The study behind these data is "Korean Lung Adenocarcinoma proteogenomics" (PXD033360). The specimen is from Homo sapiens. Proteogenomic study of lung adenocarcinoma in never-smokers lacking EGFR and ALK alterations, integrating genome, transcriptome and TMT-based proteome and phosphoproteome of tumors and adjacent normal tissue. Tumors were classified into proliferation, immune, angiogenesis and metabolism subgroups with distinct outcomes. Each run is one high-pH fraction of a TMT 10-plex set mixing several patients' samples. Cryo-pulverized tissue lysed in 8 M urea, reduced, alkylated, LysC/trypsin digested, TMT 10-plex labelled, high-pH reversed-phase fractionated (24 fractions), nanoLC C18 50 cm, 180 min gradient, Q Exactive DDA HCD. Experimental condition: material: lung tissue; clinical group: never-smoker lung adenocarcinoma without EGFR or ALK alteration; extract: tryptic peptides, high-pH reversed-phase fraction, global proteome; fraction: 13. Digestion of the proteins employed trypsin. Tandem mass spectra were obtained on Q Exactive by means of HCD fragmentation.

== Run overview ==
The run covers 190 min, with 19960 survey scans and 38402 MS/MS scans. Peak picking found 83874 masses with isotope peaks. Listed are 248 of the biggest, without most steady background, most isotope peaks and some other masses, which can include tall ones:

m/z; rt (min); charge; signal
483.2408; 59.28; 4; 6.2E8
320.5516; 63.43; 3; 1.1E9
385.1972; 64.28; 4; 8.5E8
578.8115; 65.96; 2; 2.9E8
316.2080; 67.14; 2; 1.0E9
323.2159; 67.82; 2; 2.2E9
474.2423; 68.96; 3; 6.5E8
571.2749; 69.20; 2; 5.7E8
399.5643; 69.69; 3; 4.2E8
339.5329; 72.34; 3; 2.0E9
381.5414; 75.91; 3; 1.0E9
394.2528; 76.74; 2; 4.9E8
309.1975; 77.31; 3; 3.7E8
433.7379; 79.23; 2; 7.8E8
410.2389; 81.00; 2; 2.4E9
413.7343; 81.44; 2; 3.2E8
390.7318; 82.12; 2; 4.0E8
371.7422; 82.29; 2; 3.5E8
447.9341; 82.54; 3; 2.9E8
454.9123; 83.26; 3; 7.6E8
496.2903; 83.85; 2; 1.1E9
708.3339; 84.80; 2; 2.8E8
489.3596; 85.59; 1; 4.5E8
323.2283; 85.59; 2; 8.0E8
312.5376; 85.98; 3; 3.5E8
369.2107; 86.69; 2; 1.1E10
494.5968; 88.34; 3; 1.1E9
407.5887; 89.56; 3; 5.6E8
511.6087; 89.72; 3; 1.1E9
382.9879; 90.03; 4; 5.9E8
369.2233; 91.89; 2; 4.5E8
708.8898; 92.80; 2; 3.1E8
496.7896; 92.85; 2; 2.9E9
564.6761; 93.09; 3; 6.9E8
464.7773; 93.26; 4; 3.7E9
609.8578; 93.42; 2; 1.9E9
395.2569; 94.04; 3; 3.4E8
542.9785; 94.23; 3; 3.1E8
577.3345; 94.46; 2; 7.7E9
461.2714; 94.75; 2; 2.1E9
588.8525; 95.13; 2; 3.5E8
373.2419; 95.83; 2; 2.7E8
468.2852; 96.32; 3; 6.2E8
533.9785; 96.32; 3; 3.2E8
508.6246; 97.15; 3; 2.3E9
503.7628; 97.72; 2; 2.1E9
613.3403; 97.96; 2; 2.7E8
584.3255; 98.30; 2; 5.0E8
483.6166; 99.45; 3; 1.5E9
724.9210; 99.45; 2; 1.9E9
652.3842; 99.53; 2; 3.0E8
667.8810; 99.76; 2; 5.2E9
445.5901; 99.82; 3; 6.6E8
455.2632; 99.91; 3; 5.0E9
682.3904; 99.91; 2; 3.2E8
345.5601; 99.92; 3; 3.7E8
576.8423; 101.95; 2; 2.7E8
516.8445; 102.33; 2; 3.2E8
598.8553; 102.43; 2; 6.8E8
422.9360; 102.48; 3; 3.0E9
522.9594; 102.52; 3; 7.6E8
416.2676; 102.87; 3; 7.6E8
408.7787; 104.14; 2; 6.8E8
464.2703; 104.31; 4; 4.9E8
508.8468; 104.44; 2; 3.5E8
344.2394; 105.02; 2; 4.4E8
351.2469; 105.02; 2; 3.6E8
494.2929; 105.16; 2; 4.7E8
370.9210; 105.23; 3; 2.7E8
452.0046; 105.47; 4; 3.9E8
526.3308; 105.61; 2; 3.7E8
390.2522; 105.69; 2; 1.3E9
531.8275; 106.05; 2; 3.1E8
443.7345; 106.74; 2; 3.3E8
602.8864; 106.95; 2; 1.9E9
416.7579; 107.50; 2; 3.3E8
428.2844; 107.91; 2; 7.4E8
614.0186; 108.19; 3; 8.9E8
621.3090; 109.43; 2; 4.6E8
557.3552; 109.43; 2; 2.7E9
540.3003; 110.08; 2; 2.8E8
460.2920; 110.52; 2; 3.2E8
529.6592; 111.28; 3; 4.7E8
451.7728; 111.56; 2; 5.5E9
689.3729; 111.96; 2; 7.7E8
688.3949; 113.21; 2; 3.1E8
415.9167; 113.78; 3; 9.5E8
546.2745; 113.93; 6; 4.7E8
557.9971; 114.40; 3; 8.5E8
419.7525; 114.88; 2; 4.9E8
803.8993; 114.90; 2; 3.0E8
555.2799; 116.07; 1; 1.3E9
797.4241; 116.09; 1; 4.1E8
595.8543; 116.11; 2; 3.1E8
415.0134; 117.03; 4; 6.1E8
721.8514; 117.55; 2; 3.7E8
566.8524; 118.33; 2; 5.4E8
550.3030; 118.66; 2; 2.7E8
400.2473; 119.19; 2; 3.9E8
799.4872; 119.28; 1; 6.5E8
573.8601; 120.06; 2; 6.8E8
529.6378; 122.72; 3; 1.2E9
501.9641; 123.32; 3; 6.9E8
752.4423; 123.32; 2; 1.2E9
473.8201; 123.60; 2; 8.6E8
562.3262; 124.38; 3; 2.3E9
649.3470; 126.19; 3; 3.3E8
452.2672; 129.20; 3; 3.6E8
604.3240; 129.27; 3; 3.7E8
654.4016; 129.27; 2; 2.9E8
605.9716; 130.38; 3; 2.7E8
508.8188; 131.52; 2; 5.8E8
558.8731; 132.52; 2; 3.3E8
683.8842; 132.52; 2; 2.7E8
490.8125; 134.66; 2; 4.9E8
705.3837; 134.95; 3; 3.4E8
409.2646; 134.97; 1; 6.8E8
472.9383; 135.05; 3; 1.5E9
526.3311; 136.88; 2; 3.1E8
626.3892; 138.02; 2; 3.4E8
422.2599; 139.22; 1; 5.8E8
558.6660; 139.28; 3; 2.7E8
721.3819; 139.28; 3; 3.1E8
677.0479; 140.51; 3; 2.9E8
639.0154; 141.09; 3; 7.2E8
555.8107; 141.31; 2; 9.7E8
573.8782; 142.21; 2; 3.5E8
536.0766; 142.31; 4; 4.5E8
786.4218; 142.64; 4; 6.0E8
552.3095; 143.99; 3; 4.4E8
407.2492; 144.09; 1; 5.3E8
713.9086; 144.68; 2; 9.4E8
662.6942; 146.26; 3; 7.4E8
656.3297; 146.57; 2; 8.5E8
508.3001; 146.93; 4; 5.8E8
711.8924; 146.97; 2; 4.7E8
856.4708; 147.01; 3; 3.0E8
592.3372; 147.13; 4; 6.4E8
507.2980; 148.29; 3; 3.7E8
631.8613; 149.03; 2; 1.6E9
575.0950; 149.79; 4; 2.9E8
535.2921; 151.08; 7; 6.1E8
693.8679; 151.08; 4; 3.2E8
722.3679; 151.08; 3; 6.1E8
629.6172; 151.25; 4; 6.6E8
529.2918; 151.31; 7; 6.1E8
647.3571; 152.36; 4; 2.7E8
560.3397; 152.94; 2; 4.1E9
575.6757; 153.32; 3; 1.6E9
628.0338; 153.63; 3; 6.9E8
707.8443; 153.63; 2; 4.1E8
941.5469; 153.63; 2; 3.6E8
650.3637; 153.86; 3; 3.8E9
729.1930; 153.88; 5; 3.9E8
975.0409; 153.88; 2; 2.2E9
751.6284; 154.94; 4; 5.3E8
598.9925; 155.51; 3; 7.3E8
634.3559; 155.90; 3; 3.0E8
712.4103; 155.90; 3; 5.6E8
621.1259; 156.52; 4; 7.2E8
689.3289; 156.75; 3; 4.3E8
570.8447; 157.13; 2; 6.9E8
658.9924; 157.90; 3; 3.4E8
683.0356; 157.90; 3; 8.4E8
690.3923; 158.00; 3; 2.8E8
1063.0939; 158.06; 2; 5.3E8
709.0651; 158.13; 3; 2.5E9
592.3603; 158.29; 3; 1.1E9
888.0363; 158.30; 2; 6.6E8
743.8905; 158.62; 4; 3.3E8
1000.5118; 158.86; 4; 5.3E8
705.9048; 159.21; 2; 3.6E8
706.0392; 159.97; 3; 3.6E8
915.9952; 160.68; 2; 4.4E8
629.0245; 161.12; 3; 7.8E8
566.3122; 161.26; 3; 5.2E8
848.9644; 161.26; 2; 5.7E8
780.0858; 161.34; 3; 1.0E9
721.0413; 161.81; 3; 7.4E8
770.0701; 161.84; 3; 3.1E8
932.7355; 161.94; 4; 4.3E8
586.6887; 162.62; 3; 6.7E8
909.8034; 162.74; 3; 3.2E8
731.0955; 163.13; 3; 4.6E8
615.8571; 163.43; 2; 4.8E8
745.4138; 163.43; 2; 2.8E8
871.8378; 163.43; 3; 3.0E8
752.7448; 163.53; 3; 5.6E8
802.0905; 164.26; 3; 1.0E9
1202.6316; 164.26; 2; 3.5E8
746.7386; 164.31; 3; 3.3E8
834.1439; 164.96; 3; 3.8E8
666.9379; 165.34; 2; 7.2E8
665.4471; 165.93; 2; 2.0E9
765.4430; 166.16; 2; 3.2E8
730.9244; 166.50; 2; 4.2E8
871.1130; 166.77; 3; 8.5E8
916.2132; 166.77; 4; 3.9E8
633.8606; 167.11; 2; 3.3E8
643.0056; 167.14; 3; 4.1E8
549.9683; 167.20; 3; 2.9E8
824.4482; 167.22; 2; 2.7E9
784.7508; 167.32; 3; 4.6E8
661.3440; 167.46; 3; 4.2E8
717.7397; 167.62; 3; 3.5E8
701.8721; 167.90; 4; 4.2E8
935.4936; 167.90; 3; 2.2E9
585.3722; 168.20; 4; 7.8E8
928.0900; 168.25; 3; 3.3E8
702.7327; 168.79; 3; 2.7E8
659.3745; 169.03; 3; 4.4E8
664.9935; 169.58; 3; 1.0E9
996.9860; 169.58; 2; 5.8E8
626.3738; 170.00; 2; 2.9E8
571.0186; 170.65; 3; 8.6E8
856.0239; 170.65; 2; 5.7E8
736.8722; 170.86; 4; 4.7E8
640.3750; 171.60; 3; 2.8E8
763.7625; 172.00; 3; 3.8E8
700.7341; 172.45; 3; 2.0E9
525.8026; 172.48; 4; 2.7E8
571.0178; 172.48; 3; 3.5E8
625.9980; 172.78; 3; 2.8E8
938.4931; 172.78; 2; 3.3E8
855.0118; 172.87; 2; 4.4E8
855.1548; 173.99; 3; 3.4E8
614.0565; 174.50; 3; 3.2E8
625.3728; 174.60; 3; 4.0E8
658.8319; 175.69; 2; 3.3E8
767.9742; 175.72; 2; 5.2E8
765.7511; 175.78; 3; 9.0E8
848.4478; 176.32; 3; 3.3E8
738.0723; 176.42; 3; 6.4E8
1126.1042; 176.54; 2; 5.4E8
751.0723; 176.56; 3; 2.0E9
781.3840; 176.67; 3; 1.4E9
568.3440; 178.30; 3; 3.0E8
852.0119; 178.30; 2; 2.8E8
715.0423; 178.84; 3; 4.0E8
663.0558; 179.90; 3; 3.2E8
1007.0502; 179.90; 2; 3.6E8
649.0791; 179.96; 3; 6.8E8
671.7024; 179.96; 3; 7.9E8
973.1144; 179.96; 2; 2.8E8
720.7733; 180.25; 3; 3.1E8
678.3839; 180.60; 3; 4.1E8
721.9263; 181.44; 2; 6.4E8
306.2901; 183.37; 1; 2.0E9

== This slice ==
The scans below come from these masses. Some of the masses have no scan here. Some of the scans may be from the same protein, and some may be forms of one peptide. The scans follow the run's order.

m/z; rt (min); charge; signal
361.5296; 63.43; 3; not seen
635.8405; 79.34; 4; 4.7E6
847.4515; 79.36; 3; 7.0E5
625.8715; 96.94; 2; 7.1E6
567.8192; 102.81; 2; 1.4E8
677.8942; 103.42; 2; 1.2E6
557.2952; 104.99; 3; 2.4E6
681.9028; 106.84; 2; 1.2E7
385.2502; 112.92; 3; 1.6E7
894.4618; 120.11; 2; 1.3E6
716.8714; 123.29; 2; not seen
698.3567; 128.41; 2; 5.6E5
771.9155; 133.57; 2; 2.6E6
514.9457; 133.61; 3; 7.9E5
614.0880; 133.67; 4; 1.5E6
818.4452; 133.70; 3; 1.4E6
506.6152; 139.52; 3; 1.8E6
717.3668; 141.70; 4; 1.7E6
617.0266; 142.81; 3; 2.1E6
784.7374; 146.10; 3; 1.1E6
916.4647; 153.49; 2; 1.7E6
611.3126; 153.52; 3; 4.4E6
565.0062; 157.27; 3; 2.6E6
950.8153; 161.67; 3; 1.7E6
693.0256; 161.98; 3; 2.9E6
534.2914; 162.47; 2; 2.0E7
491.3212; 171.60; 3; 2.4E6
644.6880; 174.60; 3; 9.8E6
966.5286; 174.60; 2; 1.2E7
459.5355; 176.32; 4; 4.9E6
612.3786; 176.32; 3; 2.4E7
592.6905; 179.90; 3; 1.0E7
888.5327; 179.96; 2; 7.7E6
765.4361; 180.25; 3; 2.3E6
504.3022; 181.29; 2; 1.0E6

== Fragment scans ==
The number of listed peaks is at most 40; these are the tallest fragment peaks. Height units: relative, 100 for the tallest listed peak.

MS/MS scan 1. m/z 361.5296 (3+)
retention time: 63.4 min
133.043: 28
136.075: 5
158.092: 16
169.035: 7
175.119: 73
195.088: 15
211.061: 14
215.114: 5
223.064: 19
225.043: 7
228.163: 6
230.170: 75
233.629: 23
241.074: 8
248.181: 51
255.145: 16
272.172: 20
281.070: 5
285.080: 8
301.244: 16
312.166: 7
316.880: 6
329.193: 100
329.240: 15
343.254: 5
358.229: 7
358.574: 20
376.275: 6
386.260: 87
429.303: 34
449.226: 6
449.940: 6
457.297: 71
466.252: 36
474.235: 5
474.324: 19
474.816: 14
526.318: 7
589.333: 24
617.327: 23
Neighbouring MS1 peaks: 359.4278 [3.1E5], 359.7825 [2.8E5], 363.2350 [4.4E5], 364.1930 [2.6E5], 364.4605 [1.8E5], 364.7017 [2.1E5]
Best hit: (+229.16)-VGAC(+57.02)HGPR
Estimated confidence: high
Source protein: Proactivator polypeptide-like 1 (PSAPL1, Q6NUJ1)
Peak identities: 133.043 is imm. C(cam), 158.092 is y1-NH3, 175.119 is y1, 195.088 is HG internal, 230.170 is tag ion, 233.629 is y4^2, 255.145 is y2-NH3, 272.172 is y2, 301.244 is a1, 312.166 is y3-NH3, 329.193 is y3, 329.240 is b1, 386.260 is b2, 429.303 is a3, 449.226 is y4-NH3, 457.297 is b3, 466.252 is y4, 589.333 is a4, 617.327 is b4

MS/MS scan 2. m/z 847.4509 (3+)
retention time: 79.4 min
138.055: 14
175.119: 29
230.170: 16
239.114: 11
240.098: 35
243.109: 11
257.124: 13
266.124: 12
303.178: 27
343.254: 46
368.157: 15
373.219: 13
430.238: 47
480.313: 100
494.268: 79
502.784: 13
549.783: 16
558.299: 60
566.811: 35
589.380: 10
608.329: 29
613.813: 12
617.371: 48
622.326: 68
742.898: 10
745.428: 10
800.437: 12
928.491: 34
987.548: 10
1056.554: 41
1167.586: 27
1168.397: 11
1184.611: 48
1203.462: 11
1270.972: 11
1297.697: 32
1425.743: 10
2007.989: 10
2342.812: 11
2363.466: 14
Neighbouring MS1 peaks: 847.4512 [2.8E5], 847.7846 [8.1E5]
Best hit: (+229.16)-LHHQNQQQIQQQQQQLQR
Estimated confidence: high
Source protein: Mediator of RNA polymerase II transcription subunit 15 (MED15, Q96RN5)
Peak identities: 175.119 is y1, 230.170 is tag ion, 243.109 is QN internal, 257.124 is QQ internal, 266.124 is HQ internal, 303.178 is y2, 343.254 is b1, 373.219 is b4^2, 430.238 is b5^2, 480.313 is b2, 494.268 is b6^2, 549.783 is b7-NH3^2, 558.299 is b7^2, 589.380 is a3, 613.813 is b8-NH3^2, 617.371 is b3, 622.326 is b8^2, 742.898 is b10^2, 745.428 is b4, 800.437 is y6, 928.491 is y7, 1056.554 is y8, 1167.586 is y9-NH3, 1184.611 is y9, 1297.697 is y10, 1425.743 is y11

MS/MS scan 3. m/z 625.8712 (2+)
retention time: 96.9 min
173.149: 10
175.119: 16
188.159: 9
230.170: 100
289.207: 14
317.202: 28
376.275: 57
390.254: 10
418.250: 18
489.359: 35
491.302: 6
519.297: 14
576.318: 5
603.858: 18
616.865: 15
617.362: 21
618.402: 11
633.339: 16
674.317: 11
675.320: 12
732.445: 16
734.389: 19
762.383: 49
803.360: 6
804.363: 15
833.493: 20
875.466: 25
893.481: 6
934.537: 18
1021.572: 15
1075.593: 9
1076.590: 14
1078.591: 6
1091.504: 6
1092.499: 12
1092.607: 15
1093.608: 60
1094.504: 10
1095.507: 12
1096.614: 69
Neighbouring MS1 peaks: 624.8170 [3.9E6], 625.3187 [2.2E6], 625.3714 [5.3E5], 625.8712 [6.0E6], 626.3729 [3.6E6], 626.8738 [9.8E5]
Best hit: (+229.16)-STTNELK(+229.16)
Estimated confidence: high
Source protein: DNA repair protein RAD50 (RAD50, Q92878)
Peak identities: 230.170 is tag ion, 289.207 is a1, 317.202 is b1, 376.275 is y1, 390.254 is a2, 418.250 is b2, 489.359 is y2, 491.302 is a3, 519.297 is b3, 616.865 is prec-H2O^2, 617.362 is prec-NH3^2, 618.402 is y3, 633.339 is b4, 732.445 is y4, 734.389 is a5, 762.383 is b5, 833.493 is y5, 875.466 is b6, 934.537 is y6

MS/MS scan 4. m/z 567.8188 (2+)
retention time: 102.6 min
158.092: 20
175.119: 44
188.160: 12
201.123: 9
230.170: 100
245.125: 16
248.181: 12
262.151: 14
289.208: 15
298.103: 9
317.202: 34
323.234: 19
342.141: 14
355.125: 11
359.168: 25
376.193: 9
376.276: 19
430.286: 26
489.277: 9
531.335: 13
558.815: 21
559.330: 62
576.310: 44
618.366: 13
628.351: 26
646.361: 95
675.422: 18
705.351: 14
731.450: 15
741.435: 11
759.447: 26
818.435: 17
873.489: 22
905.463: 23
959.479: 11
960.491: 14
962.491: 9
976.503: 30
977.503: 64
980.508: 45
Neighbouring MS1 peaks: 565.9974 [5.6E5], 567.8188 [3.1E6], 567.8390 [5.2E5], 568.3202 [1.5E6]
Best hit: (+229.16)-SLESINSR
Estimated confidence: high
Source protein: Large ribosomal subunit protein eL30 (RPL30, P62888)
Peak identities: 158.092 is y1-NH3, 175.119 is y1, 201.123 is SI internal, 230.170 is tag ion, 245.125 is y2-NH3, 262.151 is y2, 289.208 is a1, 317.202 is b1, 359.168 is y3-NH3, 376.193 is y3, 430.286 is b2, 489.277 is y4, 531.335 is a3, 558.815 is prec-H2O^2, 559.330 is b3, 576.310 is y5, 618.366 is a4, 628.351 is b4-H2O, 646.361 is b4, 705.351 is y6, 731.450 is a5, 741.435 is b5-H2O, 759.447 is b5, 818.435 is y7, 873.489 is b6

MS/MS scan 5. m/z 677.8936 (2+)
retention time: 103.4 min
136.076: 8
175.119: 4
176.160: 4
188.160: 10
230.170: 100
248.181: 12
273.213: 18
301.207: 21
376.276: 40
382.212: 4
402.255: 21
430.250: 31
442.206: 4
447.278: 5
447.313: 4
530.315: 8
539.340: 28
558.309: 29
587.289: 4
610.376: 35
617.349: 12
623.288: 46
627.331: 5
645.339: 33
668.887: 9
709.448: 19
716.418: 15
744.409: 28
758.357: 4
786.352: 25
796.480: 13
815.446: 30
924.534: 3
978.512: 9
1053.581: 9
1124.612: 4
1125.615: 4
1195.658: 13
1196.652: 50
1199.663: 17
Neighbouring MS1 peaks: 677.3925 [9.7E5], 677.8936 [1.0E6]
Best hit: (+229.16)-AEQSVAYK(+229.16) isolated at M+1
Estimated confidence: high
Source protein: Protein sel-1 homolog 3 (SEL1L3, Q68CR1)
Peak identities: 136.076 is imm. Y, 230.170 is tag ion, 273.213 is a1, 301.207 is b1, 376.276 is y1, 402.255 is a2, 430.250 is b2, 530.315 is a3, 539.340 is y2, 558.309 is b3, 610.376 is y3, 617.349 is a4, 627.331 is b4-H2O, 645.339 is b4, 709.448 is y4, 716.418 is a5, 744.409 is b5, 796.480 is y5, 815.446 is b6, 924.534 is y6, 978.512 is b7, 1053.581 is y7

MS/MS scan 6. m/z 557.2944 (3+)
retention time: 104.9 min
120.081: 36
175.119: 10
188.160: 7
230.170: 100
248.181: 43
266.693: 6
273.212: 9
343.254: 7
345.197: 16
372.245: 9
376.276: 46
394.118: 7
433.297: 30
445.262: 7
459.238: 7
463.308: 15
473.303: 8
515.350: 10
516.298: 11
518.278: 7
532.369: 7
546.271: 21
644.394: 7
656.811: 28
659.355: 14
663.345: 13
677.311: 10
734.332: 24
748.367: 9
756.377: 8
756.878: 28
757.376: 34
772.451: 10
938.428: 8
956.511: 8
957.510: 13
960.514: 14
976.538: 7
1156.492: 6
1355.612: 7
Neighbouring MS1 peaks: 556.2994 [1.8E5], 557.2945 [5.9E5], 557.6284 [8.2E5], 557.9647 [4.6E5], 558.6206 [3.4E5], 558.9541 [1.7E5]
Best hit: (+229.16)-DNSMGFGAERK(+229.16)
Estimated confidence: high
Source protein: Cold shock domain-containing protein E1 (CSDE1, O75534)
Peak identities: 120.081 is imm. F, 230.170 is tag ion, 266.693 is y2^2, 345.197 is b1, 376.276 is y1, 459.238 is b2, 515.350 is y2-NH3, 518.278 is a3, 546.271 is b3, 644.394 is y3-NH3, 663.345 is y10^2, 677.311 is b4, 734.332 is b5, 772.451 is y5-NH3, 938.428 is b7, 976.538 is y7-NH3

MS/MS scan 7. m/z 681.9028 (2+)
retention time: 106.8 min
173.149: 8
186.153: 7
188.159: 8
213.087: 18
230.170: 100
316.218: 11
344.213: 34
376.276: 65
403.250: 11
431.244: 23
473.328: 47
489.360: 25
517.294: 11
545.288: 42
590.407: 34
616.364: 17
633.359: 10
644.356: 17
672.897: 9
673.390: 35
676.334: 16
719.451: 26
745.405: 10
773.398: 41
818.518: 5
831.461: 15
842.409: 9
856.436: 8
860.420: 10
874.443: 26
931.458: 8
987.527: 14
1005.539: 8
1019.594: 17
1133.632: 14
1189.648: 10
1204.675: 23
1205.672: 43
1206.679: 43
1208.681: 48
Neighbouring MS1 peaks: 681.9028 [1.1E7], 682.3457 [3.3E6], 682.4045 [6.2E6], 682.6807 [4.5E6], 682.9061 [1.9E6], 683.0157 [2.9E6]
Best hit: (+229.16)-NSNVETLK(+229.16)
Estimated confidence: high
Source protein: DNA repair protein RAD50 (RAD50, Q92878)
Peak identities: 230.170 is tag ion, 316.218 is a1, 344.213 is b1, 376.276 is y1, 403.250 is a2, 431.244 is b2, 489.360 is y2, 517.294 is a3, 545.288 is b3, 590.407 is y3, 616.364 is a4, 644.356 is b4, 672.897 is prec-H2O^2, 673.390 is prec-NH3^2, 719.451 is y4, 745.405 is a5, 773.398 is b5, 818.518 is y5, 856.436 is b6-H2O, 874.443 is b6, 987.527 is b7, 1019.594 is y7
Apparently also in the isolation window: (+229.16)-TEESPSAPDAPTC(+57.02)PK(+229.16) [z=3] - 473.328 is y2, 633.359 is y3, 676.334 is b4, 831.461 is y5, 860.420 is b6, 931.458 is b7

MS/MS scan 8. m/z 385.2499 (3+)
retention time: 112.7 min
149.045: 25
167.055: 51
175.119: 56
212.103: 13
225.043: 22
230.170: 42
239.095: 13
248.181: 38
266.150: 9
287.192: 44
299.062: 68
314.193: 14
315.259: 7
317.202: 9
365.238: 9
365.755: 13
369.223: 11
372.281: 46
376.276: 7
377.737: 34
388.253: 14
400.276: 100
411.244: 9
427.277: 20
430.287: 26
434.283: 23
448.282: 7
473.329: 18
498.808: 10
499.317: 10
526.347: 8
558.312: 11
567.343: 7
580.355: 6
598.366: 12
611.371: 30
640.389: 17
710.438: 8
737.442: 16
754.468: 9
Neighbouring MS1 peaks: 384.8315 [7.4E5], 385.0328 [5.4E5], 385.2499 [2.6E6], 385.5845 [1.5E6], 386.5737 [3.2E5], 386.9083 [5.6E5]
Best hit: (+229.16)-GIPNVLRR
Estimated confidence: high
Source protein: Cytochrome b-c1 complex subunit 8 (UQCRQ, O14949)
Peak identities: 175.119 is y1, 212.103 is PN internal, 230.170 is tag ion, 287.192 is b1, 314.193 is y2-NH3, 369.223 is y6-NH3^2, 372.281 is a2, 377.737 is y6^2, 400.276 is b2, 427.277 is y3-NH3, 434.283 is y7^2, 526.347 is y4-NH3, 580.355 is PNVLR internal, 611.371 is b4, 640.389 is y5-NH3, 710.438 is b5, 737.442 is y6-NH3, 754.468 is y6

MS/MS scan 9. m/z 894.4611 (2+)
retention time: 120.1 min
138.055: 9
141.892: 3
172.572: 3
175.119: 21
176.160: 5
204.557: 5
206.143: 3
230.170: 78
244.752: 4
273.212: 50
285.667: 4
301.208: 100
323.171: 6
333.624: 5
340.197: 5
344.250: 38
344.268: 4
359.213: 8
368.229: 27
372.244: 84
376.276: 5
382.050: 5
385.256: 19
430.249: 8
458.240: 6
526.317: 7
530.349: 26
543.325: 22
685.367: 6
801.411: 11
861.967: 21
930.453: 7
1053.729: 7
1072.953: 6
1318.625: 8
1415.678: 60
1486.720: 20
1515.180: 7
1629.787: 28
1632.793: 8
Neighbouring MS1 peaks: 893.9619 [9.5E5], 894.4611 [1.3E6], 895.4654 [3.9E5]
Best hit: (+229.16)-AAPGPAYEEEGTPLR isolated at M+1
Estimated confidence: high
Source protein: Innate immunity activator protein (INAVA, Q3KP66)
Peak identities: 175.119 is y1, 230.170 is tag ion, 273.212 is a1, 301.208 is b1, 323.171 is APGP internal, 344.250 is a2, 368.229 is y3-NH3, 372.244 is b2, 385.256 is y3, 526.317 is b4, 543.325 is y5, 801.411 is y7, 930.453 is y8, 1318.625 is y12, 1415.678 is y13, 1486.720 is y14

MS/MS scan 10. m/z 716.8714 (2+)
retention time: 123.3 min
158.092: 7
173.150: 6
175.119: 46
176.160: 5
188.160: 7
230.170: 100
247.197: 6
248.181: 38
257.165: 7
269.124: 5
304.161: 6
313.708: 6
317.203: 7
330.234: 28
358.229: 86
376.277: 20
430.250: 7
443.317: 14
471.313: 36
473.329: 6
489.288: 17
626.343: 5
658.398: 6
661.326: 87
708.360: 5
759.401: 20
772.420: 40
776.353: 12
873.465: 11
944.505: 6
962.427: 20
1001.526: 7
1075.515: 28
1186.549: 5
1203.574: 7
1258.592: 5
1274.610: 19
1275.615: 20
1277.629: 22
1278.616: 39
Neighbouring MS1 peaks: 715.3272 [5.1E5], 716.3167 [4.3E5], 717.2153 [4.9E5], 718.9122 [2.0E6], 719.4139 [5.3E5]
Best hit: (+229.16)-QIWDTAGQER
Estimated confidence: medium
Could also be: (+229.16)-QLWDTAGQER (very low)
Source protein: Ras-related protein Rab-1A (RAB1A, P62820) (or a close relative)
Peak identities (first sequence): 158.092 is y1-NH3, 175.119 is y1, 230.170 is tag ion, 304.161 is y2, 330.234 is a1, 358.229 is b1, 443.317 is a2, 471.313 is b2, 661.326 is y6, 708.360 is prec-NH3^2, 772.420 is b4, 776.353 is y7, 873.465 is b5, 944.505 is b6, 962.427 is y8, 1001.526 is b7, 1075.515 is y9

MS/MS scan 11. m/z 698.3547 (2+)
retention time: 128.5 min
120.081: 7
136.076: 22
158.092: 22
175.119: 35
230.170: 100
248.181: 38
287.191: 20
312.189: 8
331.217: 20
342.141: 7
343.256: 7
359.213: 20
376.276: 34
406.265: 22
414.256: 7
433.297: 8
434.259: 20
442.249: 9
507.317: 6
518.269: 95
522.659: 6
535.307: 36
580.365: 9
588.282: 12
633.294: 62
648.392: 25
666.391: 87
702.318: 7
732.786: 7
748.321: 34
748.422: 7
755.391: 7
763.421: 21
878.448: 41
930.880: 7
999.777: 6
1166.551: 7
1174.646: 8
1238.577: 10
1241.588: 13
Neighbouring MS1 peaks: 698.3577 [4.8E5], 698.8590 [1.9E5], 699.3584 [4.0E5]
Best hit: (+229.16)-GFTLN(+0.98)DAANSR
Estimated confidence: high
Source protein: Leucine-rich PPR motif-containing protein, mitochondrial (LRPPRC, P42704)
Peak identities: 120.081 is imm. F, 158.092 is y1-NH3, 175.119 is y1, 230.170 is tag ion, 287.191 is b1, 406.265 is a2, 434.259 is b2, 507.317 is a3, 518.269 is y5, 535.307 is b3, 633.294 is y6, 648.392 is b4, 748.321 is y7, 763.421 is b5, 878.448 is b6

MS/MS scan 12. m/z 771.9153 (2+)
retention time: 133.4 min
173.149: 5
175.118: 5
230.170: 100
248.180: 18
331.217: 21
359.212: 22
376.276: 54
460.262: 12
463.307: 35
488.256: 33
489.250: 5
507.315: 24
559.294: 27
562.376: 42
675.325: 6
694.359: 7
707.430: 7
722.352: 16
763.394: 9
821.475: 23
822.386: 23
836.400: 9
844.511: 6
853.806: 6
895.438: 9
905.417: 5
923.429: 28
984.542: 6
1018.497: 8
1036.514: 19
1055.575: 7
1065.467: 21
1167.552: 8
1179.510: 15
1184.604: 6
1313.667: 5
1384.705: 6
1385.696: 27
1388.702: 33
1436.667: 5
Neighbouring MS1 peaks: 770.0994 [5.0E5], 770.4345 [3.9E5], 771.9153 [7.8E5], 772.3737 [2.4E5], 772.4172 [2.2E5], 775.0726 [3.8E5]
Best hit: (+229.16)-EEAYNSLMK(+229.16)
Estimated confidence: high
Source protein: Leucine-rich PPR motif-containing protein, mitochondrial (LRPPRC, P42704)
Peak identities: 230.170 is tag ion, 331.217 is a1, 359.212 is b1, 376.276 is y1, 460.262 is a2, 488.256 is b2, 507.315 is y2, 559.294 is b3, 694.359 is a4, 707.430 is y4, 722.352 is b4, 763.394 is prec-NH3^2, 821.475 is y5, 836.400 is b5, 895.438 is a6, 905.417 is b6-H2O, 923.429 is b6, 984.542 is y6, 1018.497 is b7-H2O, 1036.514 is b7, 1055.575 is y7, 1167.552 is b8

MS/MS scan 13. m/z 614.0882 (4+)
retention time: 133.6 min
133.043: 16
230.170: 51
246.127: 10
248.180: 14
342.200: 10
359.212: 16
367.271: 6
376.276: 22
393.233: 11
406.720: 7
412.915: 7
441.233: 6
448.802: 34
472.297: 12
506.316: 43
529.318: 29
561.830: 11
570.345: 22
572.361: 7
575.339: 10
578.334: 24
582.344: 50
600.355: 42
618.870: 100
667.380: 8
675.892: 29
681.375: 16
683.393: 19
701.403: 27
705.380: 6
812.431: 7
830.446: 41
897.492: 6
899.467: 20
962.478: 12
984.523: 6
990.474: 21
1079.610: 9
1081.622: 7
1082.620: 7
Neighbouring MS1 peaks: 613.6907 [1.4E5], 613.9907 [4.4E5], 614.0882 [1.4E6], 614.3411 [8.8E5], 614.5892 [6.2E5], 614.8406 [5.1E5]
Best hit: (+229.16)-ELGATEC(+57.02)INPQDYK(+229.16)K(+229.16)
Estimated confidence: high
Source protein: All-trans-retinol dehydrogenase [NAD(+)] ADH1B (ADH1B, P00325) (or a close relative)
Peak identities: 133.043 is imm. C(cam), 230.170 is tag ion, 359.212 is b1, 367.271 is y2^2, 376.276 is y1, 412.915 is y6^3, 448.802 is y3^2, 472.297 is b2, 506.316 is y4^2, 529.318 is b3, 561.830 is y5-NH3^2, 570.345 is y5^2, 572.361 is a4, 582.344 is b4-H2O, 600.355 is b4, 618.870 is y6^2, 667.380 is y7-NH3^2, 675.892 is y7^2, 683.393 is b5-H2O, 701.403 is b5, 812.431 is b6-H2O, 830.446 is b6, 962.478 is a7, 990.474 is b7

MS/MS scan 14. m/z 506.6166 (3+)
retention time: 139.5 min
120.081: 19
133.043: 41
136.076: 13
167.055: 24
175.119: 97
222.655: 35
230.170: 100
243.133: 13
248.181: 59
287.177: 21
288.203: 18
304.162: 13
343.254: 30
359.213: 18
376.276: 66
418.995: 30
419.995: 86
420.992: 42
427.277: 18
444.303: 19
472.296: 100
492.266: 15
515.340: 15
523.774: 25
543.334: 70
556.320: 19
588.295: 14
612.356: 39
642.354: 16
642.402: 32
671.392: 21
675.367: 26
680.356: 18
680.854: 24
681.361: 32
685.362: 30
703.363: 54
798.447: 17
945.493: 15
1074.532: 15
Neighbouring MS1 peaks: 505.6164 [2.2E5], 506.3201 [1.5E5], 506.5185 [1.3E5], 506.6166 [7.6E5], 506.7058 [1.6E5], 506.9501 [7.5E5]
Best hit: (+229.16)-LEAC(+57.02)LEELRR
Estimated confidence: high
Source protein: Innate immunity activator protein (INAVA, Q3KP66)
Peak identities: 133.043 is imm. C(cam), 175.119 is y1, 222.655 is y3^2, 230.170 is tag ion, 243.133 is LE internal, 287.177 is y4^2, 343.254 is b1, 427.277 is y3-NH3, 444.303 is y3, 472.296 is b2, 515.340 is a3, 523.774 is y8^2, 543.334 is b3, 556.320 is y4-NH3, 588.295 is y9^2, 675.367 is a4, 703.363 is b4, 945.493 is b6, 1074.532 is b7

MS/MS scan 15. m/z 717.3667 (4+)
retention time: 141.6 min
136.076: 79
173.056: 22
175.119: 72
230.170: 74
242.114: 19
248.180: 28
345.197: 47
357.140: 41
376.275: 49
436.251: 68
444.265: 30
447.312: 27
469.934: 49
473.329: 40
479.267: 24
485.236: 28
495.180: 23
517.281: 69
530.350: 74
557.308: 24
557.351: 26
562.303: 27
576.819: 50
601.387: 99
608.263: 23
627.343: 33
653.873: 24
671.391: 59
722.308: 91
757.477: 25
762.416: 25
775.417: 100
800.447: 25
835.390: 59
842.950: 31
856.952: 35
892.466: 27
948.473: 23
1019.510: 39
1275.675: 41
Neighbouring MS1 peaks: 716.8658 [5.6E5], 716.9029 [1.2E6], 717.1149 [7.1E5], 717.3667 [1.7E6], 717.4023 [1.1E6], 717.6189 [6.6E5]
Best hit: (+229.16)-AK(+229.16)YESDM(+15.99)VTGGYAALINLC(+57.02)C(+57.02)R
Estimated confidence: fairly high
Source protein: Leucine-rich PPR motif-containing protein, mitochondrial (LRPPRC, P42704)
Peak identities: 136.076 is imm. Y, 175.119 is y1, 230.170 is tag ion, 495.180 is y3, 576.819 is b6^2, 608.263 is y4, 722.308 is y5, 835.390 is y6, 948.473 is y7, 1019.510 is y8

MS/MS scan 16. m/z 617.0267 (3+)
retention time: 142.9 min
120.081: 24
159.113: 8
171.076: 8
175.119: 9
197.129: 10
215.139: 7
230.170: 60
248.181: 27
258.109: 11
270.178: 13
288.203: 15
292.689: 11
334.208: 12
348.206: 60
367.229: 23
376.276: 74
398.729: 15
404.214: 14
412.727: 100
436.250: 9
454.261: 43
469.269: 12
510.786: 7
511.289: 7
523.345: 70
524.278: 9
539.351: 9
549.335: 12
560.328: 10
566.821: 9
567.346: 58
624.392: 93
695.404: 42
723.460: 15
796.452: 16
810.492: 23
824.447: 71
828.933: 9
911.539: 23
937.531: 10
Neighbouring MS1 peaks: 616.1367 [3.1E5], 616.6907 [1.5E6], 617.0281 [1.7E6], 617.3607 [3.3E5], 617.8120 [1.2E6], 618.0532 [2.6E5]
Best hit: (+229.16)-HSLQEITSVTFK(+229.16) isolated at M+1
Estimated confidence: high
Source protein: Phosphatidylinositol 3,4,5-trisphosphate 5-phosphatase 1 (INPP5D, Q92835)
Peak identities: 120.081 is imm. F, 197.129 is IT-H2O internal, 215.139 is IT internal, 230.170 is tag ion, 258.109 is QE internal, 348.206 is b4^2, 367.229 is b1, 376.276 is y1, 404.214 is b5-NH3^2, 412.727 is b5^2, 436.250 is b2-H2O, 454.261 is b2, 469.269 is b6^2, 510.786 is b7-H2O^2, 511.289 is b7-H2O^2+i, 523.345 is y2, 539.351 is a3, 549.335 is b3-H2O, 567.346 is b3, 624.392 is y3, 695.404 is b4, 723.460 is y4, 796.452 is a5, 810.492 is y5, 824.447 is b5, 911.539 is y6, 937.531 is b6

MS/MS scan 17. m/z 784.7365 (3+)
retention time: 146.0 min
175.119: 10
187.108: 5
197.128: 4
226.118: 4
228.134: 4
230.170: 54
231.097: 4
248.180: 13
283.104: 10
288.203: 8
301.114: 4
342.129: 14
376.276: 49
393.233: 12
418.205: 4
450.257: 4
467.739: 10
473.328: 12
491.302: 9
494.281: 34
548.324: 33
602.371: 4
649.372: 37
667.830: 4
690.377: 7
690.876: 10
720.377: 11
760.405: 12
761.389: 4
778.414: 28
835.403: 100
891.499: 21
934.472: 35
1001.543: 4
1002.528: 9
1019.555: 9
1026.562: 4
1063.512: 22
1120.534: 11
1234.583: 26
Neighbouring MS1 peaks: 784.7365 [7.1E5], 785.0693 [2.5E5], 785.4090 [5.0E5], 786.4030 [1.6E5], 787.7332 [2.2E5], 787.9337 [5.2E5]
Best hit: (+229.16)-YTPEDVEGNVQLETGDK(+229.16)
Estimated confidence: high
Source protein: Cold shock domain-containing protein E1 (CSDE1, O75534)
Peak identities: 228.134 is VQ internal, 230.170 is tag ion, 231.097 is ET internal, 283.104 is EGN-H2O internal, 301.114 is EGN internal, 342.129 is PED internal, 376.276 is y1, 393.233 is b1, 491.302 is y2, 494.281 is b2, 548.324 is y3, 649.372 is y4, 720.377 is b4, 760.405 is y5-H2O, 761.389 is y5-NH3, 778.414 is y5, 835.403 is b5, 891.499 is y6, 934.472 is b6, 1001.543 is y7-H2O, 1002.528 is y7-NH3, 1019.555 is y7, 1063.512 is b7, 1120.534 is b8, 1234.583 is b9

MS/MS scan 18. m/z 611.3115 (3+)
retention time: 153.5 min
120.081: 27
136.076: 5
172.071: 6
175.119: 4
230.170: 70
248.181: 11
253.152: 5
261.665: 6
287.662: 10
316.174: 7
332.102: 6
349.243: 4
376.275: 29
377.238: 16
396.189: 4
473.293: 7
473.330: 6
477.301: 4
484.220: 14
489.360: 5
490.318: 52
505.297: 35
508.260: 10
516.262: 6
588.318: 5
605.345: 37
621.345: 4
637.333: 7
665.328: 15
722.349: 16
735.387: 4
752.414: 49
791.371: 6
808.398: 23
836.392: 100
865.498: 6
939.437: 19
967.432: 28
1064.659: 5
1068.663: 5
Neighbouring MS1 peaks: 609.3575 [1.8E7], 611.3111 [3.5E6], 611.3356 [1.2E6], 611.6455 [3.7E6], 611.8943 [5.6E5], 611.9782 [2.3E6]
Best hit: (+229.16)-FQC(+57.02)GNMIFDNK(+229.16)
Estimated confidence: high
Source protein: Receptor-type tyrosine-protein phosphatase C (PTPRC, P08575)
Peak identities: 120.081 is imm. F, 172.071 is GN internal, 230.170 is tag ion, 332.102 is C(+57.02)GN internal, 349.243 is a1, 376.275 is y1, 377.238 is b1, 473.293 is y2-NH3, 477.301 is a2, 490.318 is y2, 505.297 is b2, 588.318 is y3-NH3, 605.345 is y3, 637.333 is a3, 665.328 is b3, 722.349 is b4, 735.387 is y4-NH3, 752.414 is y4, 808.398 is a5, 836.392 is b5, 865.498 is y5, 939.437 is a6, 967.432 is b6

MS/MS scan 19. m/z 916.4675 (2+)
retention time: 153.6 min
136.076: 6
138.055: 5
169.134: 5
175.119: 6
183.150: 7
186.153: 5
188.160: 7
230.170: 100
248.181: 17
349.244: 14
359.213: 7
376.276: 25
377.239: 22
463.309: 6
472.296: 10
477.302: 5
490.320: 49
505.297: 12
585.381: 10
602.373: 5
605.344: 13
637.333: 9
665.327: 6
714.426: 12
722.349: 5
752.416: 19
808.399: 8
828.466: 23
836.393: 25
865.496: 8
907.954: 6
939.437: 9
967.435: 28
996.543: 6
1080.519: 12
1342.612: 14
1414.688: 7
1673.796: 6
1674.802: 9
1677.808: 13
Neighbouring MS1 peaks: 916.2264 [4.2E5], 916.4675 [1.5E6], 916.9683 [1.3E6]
Same neutral mass as scan 18, in a different charge state and at about the same time. Recurring here: that scan's b4, b5, b6, y1, y2, y3, y4 and y5.
Best hit: (+229.16)-FQC(+57.02)GNMIFDNK(+229.16)
Estimated confidence: high
Source protein: Receptor-type tyrosine-protein phosphatase C (PTPRC, P08575)
Peak identities: 230.170 is tag ion, 349.244 is a1, 376.276 is y1, 377.239 is b1, 477.302 is a2, 490.320 is y2, 505.297 is b2, 605.344 is y3, 637.333 is a3, 665.327 is b3, 722.349 is b4, 752.416 is y4, 808.399 is a5, 836.393 is b5, 865.496 is y5, 907.954 is prec-NH3^2, 939.437 is a6, 967.435 is b6, 996.543 is y6, 1080.519 is b7, 1342.612 is b9

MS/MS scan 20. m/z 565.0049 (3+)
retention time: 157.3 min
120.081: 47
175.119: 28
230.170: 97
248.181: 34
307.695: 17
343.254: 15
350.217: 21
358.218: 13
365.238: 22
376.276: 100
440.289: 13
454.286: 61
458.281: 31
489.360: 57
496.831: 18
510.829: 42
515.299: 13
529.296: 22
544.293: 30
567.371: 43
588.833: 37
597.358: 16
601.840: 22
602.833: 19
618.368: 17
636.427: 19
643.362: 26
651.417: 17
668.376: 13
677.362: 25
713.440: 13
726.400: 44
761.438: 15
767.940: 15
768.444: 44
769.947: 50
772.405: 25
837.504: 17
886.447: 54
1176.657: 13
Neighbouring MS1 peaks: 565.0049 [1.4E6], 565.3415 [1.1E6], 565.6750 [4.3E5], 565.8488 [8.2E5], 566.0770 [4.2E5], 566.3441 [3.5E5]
Best hit: (+229.16)-LDREISNFLK(+229.16)
Estimated confidence: high
Source protein: Oxysterol-binding protein-related protein 1 (OSBPL1A, Q9BXW6)
Peak identities: 120.081 is imm. F, 230.170 is tag ion, 307.695 is b3^2, 343.254 is b1, 376.276 is y1, 458.281 is b2, 489.360 is y2, 529.296 is b7^2, 597.358 is b3-NH3, 602.833 is b8^2, 618.368 is y8^2, 636.427 is y3, 726.400 is b4-NH3, 837.504 is y5

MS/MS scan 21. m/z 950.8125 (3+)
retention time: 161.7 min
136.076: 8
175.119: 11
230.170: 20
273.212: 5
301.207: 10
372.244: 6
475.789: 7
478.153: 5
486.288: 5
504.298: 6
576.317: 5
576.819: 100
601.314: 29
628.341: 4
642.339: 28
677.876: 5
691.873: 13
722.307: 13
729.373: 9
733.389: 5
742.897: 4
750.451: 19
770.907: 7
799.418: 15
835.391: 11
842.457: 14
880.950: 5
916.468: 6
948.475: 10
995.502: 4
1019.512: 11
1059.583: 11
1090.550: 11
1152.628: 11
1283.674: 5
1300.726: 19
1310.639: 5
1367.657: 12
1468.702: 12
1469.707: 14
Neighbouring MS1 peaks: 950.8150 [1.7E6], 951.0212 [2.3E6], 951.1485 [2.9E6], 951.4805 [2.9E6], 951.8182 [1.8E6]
Relative to scan 15, the neutral mass is about 16.02 Da lighter. Shared peaks include that scan's b6^2, y1, y5, y6, y7 and y8.
Best hit: (+229.16)-AK(+229.16)YESDMVTGGYAALINLC(+57.02)C(+57.02)R
Estimated confidence: high
Source protein: Leucine-rich PPR motif-containing protein, mitochondrial (LRPPRC, P42704)
Peak identities: 136.076 is imm. Y, 175.119 is y1, 230.170 is tag ion, 273.212 is a1, 301.207 is b1, 475.789 is b4^2, 478.153 is y3-NH3, 576.819 is b6^2, 642.339 is b7^2, 691.873 is b8^2, 722.307 is y5, 733.389 is b9-H2O^2, 770.907 is b10^2, 799.418 is b11^2, 835.391 is y6, 880.950 is b12^2, 916.468 is b13^2, 948.475 is y7, 1019.512 is y8, 1090.550 is y9, 1152.628 is b6, 1283.674 is b7, 1310.639 is y11, 1367.657 is y12, 1468.702 is y13, 1469.707 is y13+i

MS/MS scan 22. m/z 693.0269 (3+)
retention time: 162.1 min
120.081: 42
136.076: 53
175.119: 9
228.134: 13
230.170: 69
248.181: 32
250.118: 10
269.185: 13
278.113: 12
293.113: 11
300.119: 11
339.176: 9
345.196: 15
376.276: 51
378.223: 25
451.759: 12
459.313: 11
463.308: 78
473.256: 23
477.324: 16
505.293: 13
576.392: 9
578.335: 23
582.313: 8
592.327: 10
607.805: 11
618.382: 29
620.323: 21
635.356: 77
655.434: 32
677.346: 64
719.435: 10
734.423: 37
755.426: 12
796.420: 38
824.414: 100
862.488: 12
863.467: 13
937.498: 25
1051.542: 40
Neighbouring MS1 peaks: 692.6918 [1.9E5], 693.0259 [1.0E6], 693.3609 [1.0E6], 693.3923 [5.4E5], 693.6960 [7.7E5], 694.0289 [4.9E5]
Best hit: (+229.16)-DQFGFINYEVGDSK(+229.16)
Estimated confidence: high
Source protein: Cold shock domain-containing protein E1 (CSDE1, O75534)
Peak identities: 120.081 is imm. F, 136.076 is imm. Y, 228.134 is IN internal, 230.170 is tag ion, 250.118 is NY-CO internal, 278.113 is NY internal, 293.113 is YE internal, 345.196 is b1, 376.276 is y1, 463.308 is y2, 473.256 is b2, 578.335 is y3, 592.327 is a3, 620.323 is b3, 635.356 is y4, 677.346 is b4, 734.423 is y5, 796.420 is a5, 824.414 is b5, 863.467 is y6, 937.498 is b6, 1051.542 is b7

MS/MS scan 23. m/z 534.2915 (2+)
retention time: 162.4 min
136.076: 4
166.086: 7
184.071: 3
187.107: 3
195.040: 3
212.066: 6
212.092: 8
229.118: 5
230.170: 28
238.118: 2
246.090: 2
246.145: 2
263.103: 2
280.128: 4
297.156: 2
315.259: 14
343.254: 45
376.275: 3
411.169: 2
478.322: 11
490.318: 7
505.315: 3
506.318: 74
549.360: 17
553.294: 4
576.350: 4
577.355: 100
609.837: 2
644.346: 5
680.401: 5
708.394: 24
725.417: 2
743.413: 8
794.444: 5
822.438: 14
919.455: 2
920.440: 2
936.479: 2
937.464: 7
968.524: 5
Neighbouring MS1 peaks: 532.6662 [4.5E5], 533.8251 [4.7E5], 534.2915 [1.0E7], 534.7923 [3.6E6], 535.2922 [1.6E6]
Best hit: (+229.16)-LYAMNNI
Estimated confidence: high
Source protein: Ubiquitin-conjugating enzyme E2 N (UBE2N, P61088)
Peak identities: 136.076 is imm. Y, 229.118 is y2-NH3, 230.170 is tag ion, 246.090 is MN internal, 246.145 is y2, 315.259 is a1, 343.254 is b1, 478.322 is a2, 506.318 is b2, 549.360 is a3, 577.355 is b3, 680.401 is a4, 708.394 is b4, 794.444 is a5, 822.438 is b5, 919.455 is b6-NH3, 936.479 is b6
Apparently also in the isolation window: (+229.16)-IEDGVPQHLVLVLGGK(+229.16) [z=4] - 376.275 is y1, 490.318 is y3, 644.346 is b4, 743.413 is b5, 968.524 is b7

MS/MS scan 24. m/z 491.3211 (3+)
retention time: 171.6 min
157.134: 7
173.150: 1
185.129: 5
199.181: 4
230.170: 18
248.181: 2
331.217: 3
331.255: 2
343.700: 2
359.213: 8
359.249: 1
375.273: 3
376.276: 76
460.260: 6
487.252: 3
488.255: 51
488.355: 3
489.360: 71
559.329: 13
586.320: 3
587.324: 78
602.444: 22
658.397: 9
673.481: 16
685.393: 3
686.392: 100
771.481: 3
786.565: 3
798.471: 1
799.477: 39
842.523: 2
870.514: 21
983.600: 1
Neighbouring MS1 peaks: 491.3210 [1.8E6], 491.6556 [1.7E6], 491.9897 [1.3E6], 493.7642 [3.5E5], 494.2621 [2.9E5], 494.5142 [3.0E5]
Best hit: (+229.16)-EEVVLALLK(+229.16)
Estimated confidence: high
Source protein: Annexin A1 (ANXA1, P04083)
Peak identities: 157.134 is LA-CO internal, 185.129 is LA internal, 230.170 is tag ion, 331.217 is a1, 359.213 is b1, 359.249 is y1-NH3, 376.276 is y1, 460.260 is a2, 488.255 is b2, 489.360 is y2, 559.329 is a3, 587.324 is b3, 602.444 is y3, 658.397 is a4, 673.481 is y4, 686.392 is b4, 771.481 is a5, 786.565 is y5, 799.477 is b5, 842.523 is a6, 870.514 is b6, 983.600 is b7

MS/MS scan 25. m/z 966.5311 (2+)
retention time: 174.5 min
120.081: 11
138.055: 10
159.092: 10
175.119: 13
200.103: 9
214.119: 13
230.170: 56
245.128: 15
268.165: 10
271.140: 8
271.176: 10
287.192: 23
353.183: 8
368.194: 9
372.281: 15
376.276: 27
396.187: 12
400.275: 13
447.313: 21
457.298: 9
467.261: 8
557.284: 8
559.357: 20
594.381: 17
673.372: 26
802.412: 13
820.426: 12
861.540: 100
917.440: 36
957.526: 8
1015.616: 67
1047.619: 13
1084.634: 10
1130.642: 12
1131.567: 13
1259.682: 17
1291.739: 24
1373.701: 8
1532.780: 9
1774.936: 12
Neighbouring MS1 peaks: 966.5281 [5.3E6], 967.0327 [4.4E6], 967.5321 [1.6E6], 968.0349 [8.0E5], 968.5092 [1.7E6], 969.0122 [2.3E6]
Best hit: (+229.16)-GLGTDEDTLIEILASR
Estimated confidence: high
Source protein: Annexin A1 (ANXA1, P04083)
Peak identities: 175.119 is y1, 230.170 is tag ion, 287.192 is b1, 372.281 is a2, 400.275 is b2, 457.298 is b3, 559.357 is y5, 673.372 is b5, 802.412 is b6, 917.440 is b7, 957.526 is prec-H2O^2, 1015.616 is y9, 1130.642 is y10, 1131.567 is b9, 1259.682 is y11, 1373.701 is b11, 1532.780 is y14

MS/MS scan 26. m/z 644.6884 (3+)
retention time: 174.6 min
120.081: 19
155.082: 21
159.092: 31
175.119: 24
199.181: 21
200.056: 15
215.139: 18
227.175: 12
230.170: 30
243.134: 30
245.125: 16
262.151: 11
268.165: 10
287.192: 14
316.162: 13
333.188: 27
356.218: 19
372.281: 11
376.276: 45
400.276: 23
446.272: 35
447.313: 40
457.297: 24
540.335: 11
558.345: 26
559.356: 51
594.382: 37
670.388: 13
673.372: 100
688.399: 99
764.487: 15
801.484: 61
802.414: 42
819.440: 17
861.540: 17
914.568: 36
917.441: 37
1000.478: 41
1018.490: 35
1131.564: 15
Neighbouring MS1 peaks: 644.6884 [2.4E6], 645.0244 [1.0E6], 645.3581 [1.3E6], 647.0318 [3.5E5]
Same neutral mass as scan 25, in a different charge state and at about the same time. Shared peaks include scan 25's b2, b3, b5, b6, b7, b9, y1 and y5.
Best hit: (+229.16)-GLGTDEDTLIEILASR
Estimated confidence: high
Source protein: Annexin A1 (ANXA1, P04083)
Peak identities: 175.119 is y1, 199.181 is LI-CO internal, 215.139 is TL internal, 227.175 is LI internal, 230.170 is tag ion, 243.134 is IE internal, 245.125 is y2-NH3, 262.151 is y2, 287.192 is b1, 316.162 is y3-NH3, 333.188 is y3, 356.218 is LIE internal, 372.281 is a2, 400.276 is b2, 446.272 is y4, 457.297 is b3, 540.335 is b4-H2O, 558.345 is b4, 559.356 is y5, 670.388 is y6-H2O, 673.372 is b5, 688.399 is y6, 801.484 is y7, 802.414 is b6, 914.568 is y8, 917.441 is b7, 1000.478 is b8-H2O, 1018.490 is b8, 1131.564 is b9

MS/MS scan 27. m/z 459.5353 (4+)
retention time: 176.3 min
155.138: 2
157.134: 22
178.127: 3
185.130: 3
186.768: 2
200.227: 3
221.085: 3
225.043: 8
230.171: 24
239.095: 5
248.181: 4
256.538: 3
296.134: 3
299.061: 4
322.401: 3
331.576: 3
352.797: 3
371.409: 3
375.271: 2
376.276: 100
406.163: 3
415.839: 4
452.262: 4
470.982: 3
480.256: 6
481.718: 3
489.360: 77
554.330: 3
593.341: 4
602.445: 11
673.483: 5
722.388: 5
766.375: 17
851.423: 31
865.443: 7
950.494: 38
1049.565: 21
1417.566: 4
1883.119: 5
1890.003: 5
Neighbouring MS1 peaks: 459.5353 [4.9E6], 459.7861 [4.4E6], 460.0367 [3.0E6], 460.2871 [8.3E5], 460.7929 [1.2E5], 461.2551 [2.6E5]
Against scan 24, this peptide measures about 363.17 Da heavier. Recurring here: that scan's y1, y2, y3 and y4. Shifted by that mass: scan 24's b1 to 722.388 (b7 here), b2 to 851.423 (b8 here), b3 to 950.494 (b9 here), b4 to 1049.565 (b10 here).
Best hit: ALTGHLEEVVLALLK(+229.16)
Estimated confidence: high
Source protein: Annexin A1 (ANXA1, P04083)
Peak identities: 157.134 is a2, 185.130 is b2, 230.171 is tag ion, 296.134 is TGH internal, 376.276 is y1, 452.262 is a5, 480.256 is b5, 489.360 is y2, 593.341 is b6, 602.445 is y3, 673.483 is y4, 722.388 is b7, 851.423 is b8, 950.494 is b9, 1049.565 is b10

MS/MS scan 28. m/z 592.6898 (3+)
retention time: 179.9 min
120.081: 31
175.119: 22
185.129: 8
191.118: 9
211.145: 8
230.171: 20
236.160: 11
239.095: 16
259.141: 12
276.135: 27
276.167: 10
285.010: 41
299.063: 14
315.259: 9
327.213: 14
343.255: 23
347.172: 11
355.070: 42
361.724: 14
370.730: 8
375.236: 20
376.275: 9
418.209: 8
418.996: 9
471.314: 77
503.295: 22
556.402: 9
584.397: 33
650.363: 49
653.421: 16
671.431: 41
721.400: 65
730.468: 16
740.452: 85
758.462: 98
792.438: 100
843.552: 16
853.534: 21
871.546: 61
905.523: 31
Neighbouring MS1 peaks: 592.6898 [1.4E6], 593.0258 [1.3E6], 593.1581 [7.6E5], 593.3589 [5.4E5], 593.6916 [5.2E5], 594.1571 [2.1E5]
Best hit: (+229.16)-IQLSSLIAAFQVTR
Estimated confidence: high
Source protein: Replication factor C subunit 5 (RFC5, P40937)
Peak identities: 120.081 is imm. F, 175.119 is y1, 185.129 is IA internal, 230.171 is tag ion, 259.141 is y2-NH3, 276.135 is FQ internal, 276.167 is y2, 315.259 is a1, 343.255 is b1, 347.172 is AFQ internal, 375.236 is y3, 418.209 is AAFQ internal, 471.314 is b2, 503.295 is y4, 556.402 is a3, 584.397 is b3, 650.363 is y5, 653.421 is b4-H2O, 671.431 is b4, 721.400 is y6, 730.468 is a5, 740.452 is b5-H2O, 758.462 is b5, 792.438 is y7, 843.552 is a6, 853.534 is b6-H2O, 871.546 is b6, 905.523 is y8

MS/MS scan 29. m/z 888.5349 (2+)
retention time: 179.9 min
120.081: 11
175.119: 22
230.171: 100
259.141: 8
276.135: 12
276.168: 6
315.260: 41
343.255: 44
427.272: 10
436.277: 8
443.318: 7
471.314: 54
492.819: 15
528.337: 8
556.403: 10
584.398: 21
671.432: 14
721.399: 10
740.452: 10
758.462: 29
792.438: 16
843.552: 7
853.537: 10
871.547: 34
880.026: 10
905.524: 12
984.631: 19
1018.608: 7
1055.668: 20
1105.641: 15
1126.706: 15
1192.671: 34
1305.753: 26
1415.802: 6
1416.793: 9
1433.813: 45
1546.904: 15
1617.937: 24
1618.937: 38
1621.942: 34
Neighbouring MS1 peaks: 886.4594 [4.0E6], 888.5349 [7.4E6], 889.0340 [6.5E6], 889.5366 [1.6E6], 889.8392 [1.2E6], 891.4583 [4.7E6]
Same neutral mass as scan 28, in a different charge state and at about the same time. The peaks in common include scan 28's b4, b5, b6, y1, y2, y6, y7 and y8.
Best hit: (+229.16)-IQLSSLIAAFQVTR
Estimated confidence: high
Source protein: Replication factor C subunit 5 (RFC5, P40937)
Peak identities: 120.081 is imm. F, 175.119 is y1, 230.171 is tag ion, 259.141 is y2-NH3, 276.135 is FQ internal, 276.168 is y2, 315.260 is a1, 343.255 is b1, 443.318 is a2, 471.314 is b2, 556.403 is a3, 584.398 is b3, 671.432 is b4, 721.399 is y6, 740.452 is b5-H2O, 758.462 is b5, 792.438 is y7, 843.552 is a6, 853.537 is b6-H2O, 871.547 is b6, 880.026 is prec-NH3^2, 905.524 is y8, 984.631 is b7, 1018.608 is y9, 1055.668 is b8, 1105.641 is y10, 1126.706 is b9, 1192.671 is y11, 1305.753 is y12, 1415.802 is y13-H2O, 1416.793 is y13-NH3, 1433.813 is y13

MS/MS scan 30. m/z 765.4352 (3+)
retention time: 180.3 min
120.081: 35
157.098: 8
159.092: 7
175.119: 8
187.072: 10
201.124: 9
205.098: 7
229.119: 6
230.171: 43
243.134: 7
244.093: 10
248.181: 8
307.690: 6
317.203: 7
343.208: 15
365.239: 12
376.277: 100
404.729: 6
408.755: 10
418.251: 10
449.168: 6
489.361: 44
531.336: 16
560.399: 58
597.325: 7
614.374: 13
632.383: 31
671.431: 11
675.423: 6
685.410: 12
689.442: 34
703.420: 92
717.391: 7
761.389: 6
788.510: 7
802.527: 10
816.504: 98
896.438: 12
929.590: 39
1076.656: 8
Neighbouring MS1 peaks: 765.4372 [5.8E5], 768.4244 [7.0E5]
Best hit: (+229.16)-STITALLFGEDDLEALK(+229.16)
Estimated confidence: high
Source protein: Small G protein signaling modulator 3 (SGSM3, Q96HU1)
Peak identities: 120.081 is imm. F, 187.072 is GE internal, 201.124 is DL-CO internal, 205.098 is FG internal, 229.119 is DL internal, 230.171 is tag ion, 243.134 is LE internal, 317.203 is b1, 376.277 is y1, 418.251 is b2, 449.168 is FGED internal, 489.361 is y2, 531.336 is b3, 560.399 is y3, 614.374 is b4-H2O, 632.383 is b4, 671.431 is y4-H2O, 675.423 is a5, 685.410 is b5-H2O, 689.442 is y4, 703.420 is b5, 788.510 is a6, 802.527 is y5, 816.504 is b6, 929.590 is b7, 1076.656 is b8

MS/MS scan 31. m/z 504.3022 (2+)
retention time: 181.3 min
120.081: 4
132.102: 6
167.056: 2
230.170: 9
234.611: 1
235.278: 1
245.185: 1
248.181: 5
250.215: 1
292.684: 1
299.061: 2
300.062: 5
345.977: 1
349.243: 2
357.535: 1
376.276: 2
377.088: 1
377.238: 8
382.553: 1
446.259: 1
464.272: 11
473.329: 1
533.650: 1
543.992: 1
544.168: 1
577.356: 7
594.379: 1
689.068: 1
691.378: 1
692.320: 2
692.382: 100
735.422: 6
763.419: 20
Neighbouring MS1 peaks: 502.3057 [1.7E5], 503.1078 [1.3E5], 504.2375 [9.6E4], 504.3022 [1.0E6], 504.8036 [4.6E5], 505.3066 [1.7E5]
Best hit: (+229.16)-FSLDALI
Estimated confidence: high
Source protein: All-trans-retinol dehydrogenase [NAD(+)] ADH1B (ADH1B, P00325) (or a close relative)
Peak identities: 120.081 is imm. F, 132.102 is y1, 230.170 is tag ion, 245.185 is y2, 349.243 is a1, 377.238 is b1, 446.259 is b2-H2O, 464.272 is b2, 577.356 is b3, 692.382 is b4, 735.422 is a5, 763.419 is b5

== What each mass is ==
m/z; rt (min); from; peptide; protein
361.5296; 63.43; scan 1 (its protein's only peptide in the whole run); (+229.16)-VGAC(+57.02)HGPR; PSAPL1 (rests on one peptide)
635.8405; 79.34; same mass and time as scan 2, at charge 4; (+229.16)-LHHQNQQQIQQQQQQLQR; MED15
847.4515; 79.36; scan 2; (+229.16)-LHHQNQQQIQQQQQQLQR; MED15
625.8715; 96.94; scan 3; (+229.16)-STTNELK(+229.16); RAD50
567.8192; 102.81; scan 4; (+229.16)-SLESINSR; RPL30
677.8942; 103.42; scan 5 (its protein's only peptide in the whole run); (+229.16)-AEQSVAYK(+229.16) isolated at M+1; SEL1L3 (rests on one peptide)
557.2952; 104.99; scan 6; (+229.16)-DNSMGFGAERK(+229.16); CSDE1
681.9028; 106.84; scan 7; (+229.16)-NSNVETLK(+229.16); RAD50
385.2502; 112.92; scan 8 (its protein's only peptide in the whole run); (+229.16)-GIPNVLRR; UQCRQ (rests on one peptide)
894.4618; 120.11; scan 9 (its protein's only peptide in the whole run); (+229.16)-AAPGPAYEEEGTPLR isolated at M+1; INAVA (rests on one peptide)
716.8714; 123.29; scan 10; (+229.16)-QIWDTAGQER (I or L uncertain); RAB1A (or a close relative)
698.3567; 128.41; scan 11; (+229.16)-GFTLN(+0.98)DAANSR; LRPPRC
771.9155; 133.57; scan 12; (+229.16)-EEAYNSLMK(+229.16); LRPPRC
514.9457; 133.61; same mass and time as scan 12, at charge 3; (+229.16)-EEAYNSLMK(+229.16); LRPPRC
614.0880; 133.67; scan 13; (+229.16)-ELGATEC(+57.02)INPQDYK(+229.16)K(+229.16); ADH1B (or a close relative)
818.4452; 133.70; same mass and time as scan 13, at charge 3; (+229.16)-ELGATEC(+57.02)INPQDYK(+229.16)K(+229.16); ADH1B (or a close relative)
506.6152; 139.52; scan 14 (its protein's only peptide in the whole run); (+229.16)-LEAC(+57.02)LEELRR; INAVA (rests on one peptide)
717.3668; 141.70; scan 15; (+229.16)-AK(+229.16)YESDM(+15.99)VTGGYAALINLC(+57.02)C(+57.02)R; LRPPRC
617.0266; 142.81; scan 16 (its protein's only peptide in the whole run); (+229.16)-HSLQEITSVTFK(+229.16) isolated at M+1; INPP5D (rests on one peptide)
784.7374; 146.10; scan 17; (+229.16)-YTPEDVEGNVQLETGDK(+229.16); CSDE1
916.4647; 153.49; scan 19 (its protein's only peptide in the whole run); (+229.16)-FQC(+57.02)GNMIFDNK(+229.16); PTPRC (rests on one peptide)
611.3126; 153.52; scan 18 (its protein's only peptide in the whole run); (+229.16)-FQC(+57.02)GNMIFDNK(+229.16); PTPRC (rests on one peptide)
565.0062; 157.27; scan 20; (+229.16)-LDREISNFLK(+229.16); OSBPL1A
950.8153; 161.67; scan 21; (+229.16)-AK(+229.16)YESDMVTGGYAALINLC(+57.02)C(+57.02)R; LRPPRC
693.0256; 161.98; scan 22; (+229.16)-DQFGFINYEVGDSK(+229.16); CSDE1
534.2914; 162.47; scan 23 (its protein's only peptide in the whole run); (+229.16)-LYAMNNI; UBE2N (rests on one peptide)
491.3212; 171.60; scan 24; (+229.16)-EEVVLALLK(+229.16); ANXA1
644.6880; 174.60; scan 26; (+229.16)-GLGTDEDTLIEILASR; ANXA1
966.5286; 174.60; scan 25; (+229.16)-GLGTDEDTLIEILASR; ANXA1
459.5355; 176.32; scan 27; ALTGHLEEVVLALLK(+229.16); ANXA1
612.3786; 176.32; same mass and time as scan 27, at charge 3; ALTGHLEEVVLALLK(+229.16); ANXA1
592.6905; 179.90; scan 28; (+229.16)-IQLSSLIAAFQVTR; RFC5
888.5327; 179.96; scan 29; (+229.16)-IQLSSLIAAFQVTR; RFC5
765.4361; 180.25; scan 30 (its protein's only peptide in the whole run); (+229.16)-STITALLFGEDDLEALK(+229.16); SGSM3 (rests on one peptide)
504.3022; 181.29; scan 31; (+229.16)-FSLDALI; ADH1B (or a close relative)

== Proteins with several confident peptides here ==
- Scans 3 and 7: 2 peptides of DNA repair protein RAD50 (RAD50, Q92878). These scans cover residues 494-501 and 865-871 of its 1312 residues.
- Scans 6, 17 and 22: 3 peptides of Cold shock domain-containing protein E1 (CSDE1, O75534). These scans cover residues 141-157, 683-696 and 780-790 of its 798 residues.
- Scans 9 and 14: 2 peptides of Innate immunity activator protein (INAVA, Q3KP66). These scans cover residues 130-139 and 540-554 of its 663 residues.
- Scans 11, 12, 15 and 21: 3 peptides of Leucine-rich PPR motif-containing protein, mitochondrial (LRPPRC, P42704). These scans cover residues 703-723, 1099-1109 and 1318-1326 of its 1394 residues.
- Scans 13 and 31: 2 peptides of All-trans-retinol dehydrogenase [NAD(+)] ADH1B (ADH1B, P00325). These scans cover residues 235-249 and 341-347 of its 375 residues. Each could also come from a close relative.
- Scans 24, 25, 26 and 27: 3 peptides of Annexin A1 (ANXA1, P04083). These scans cover residues 99-113 and 129-144 of its 346 residues.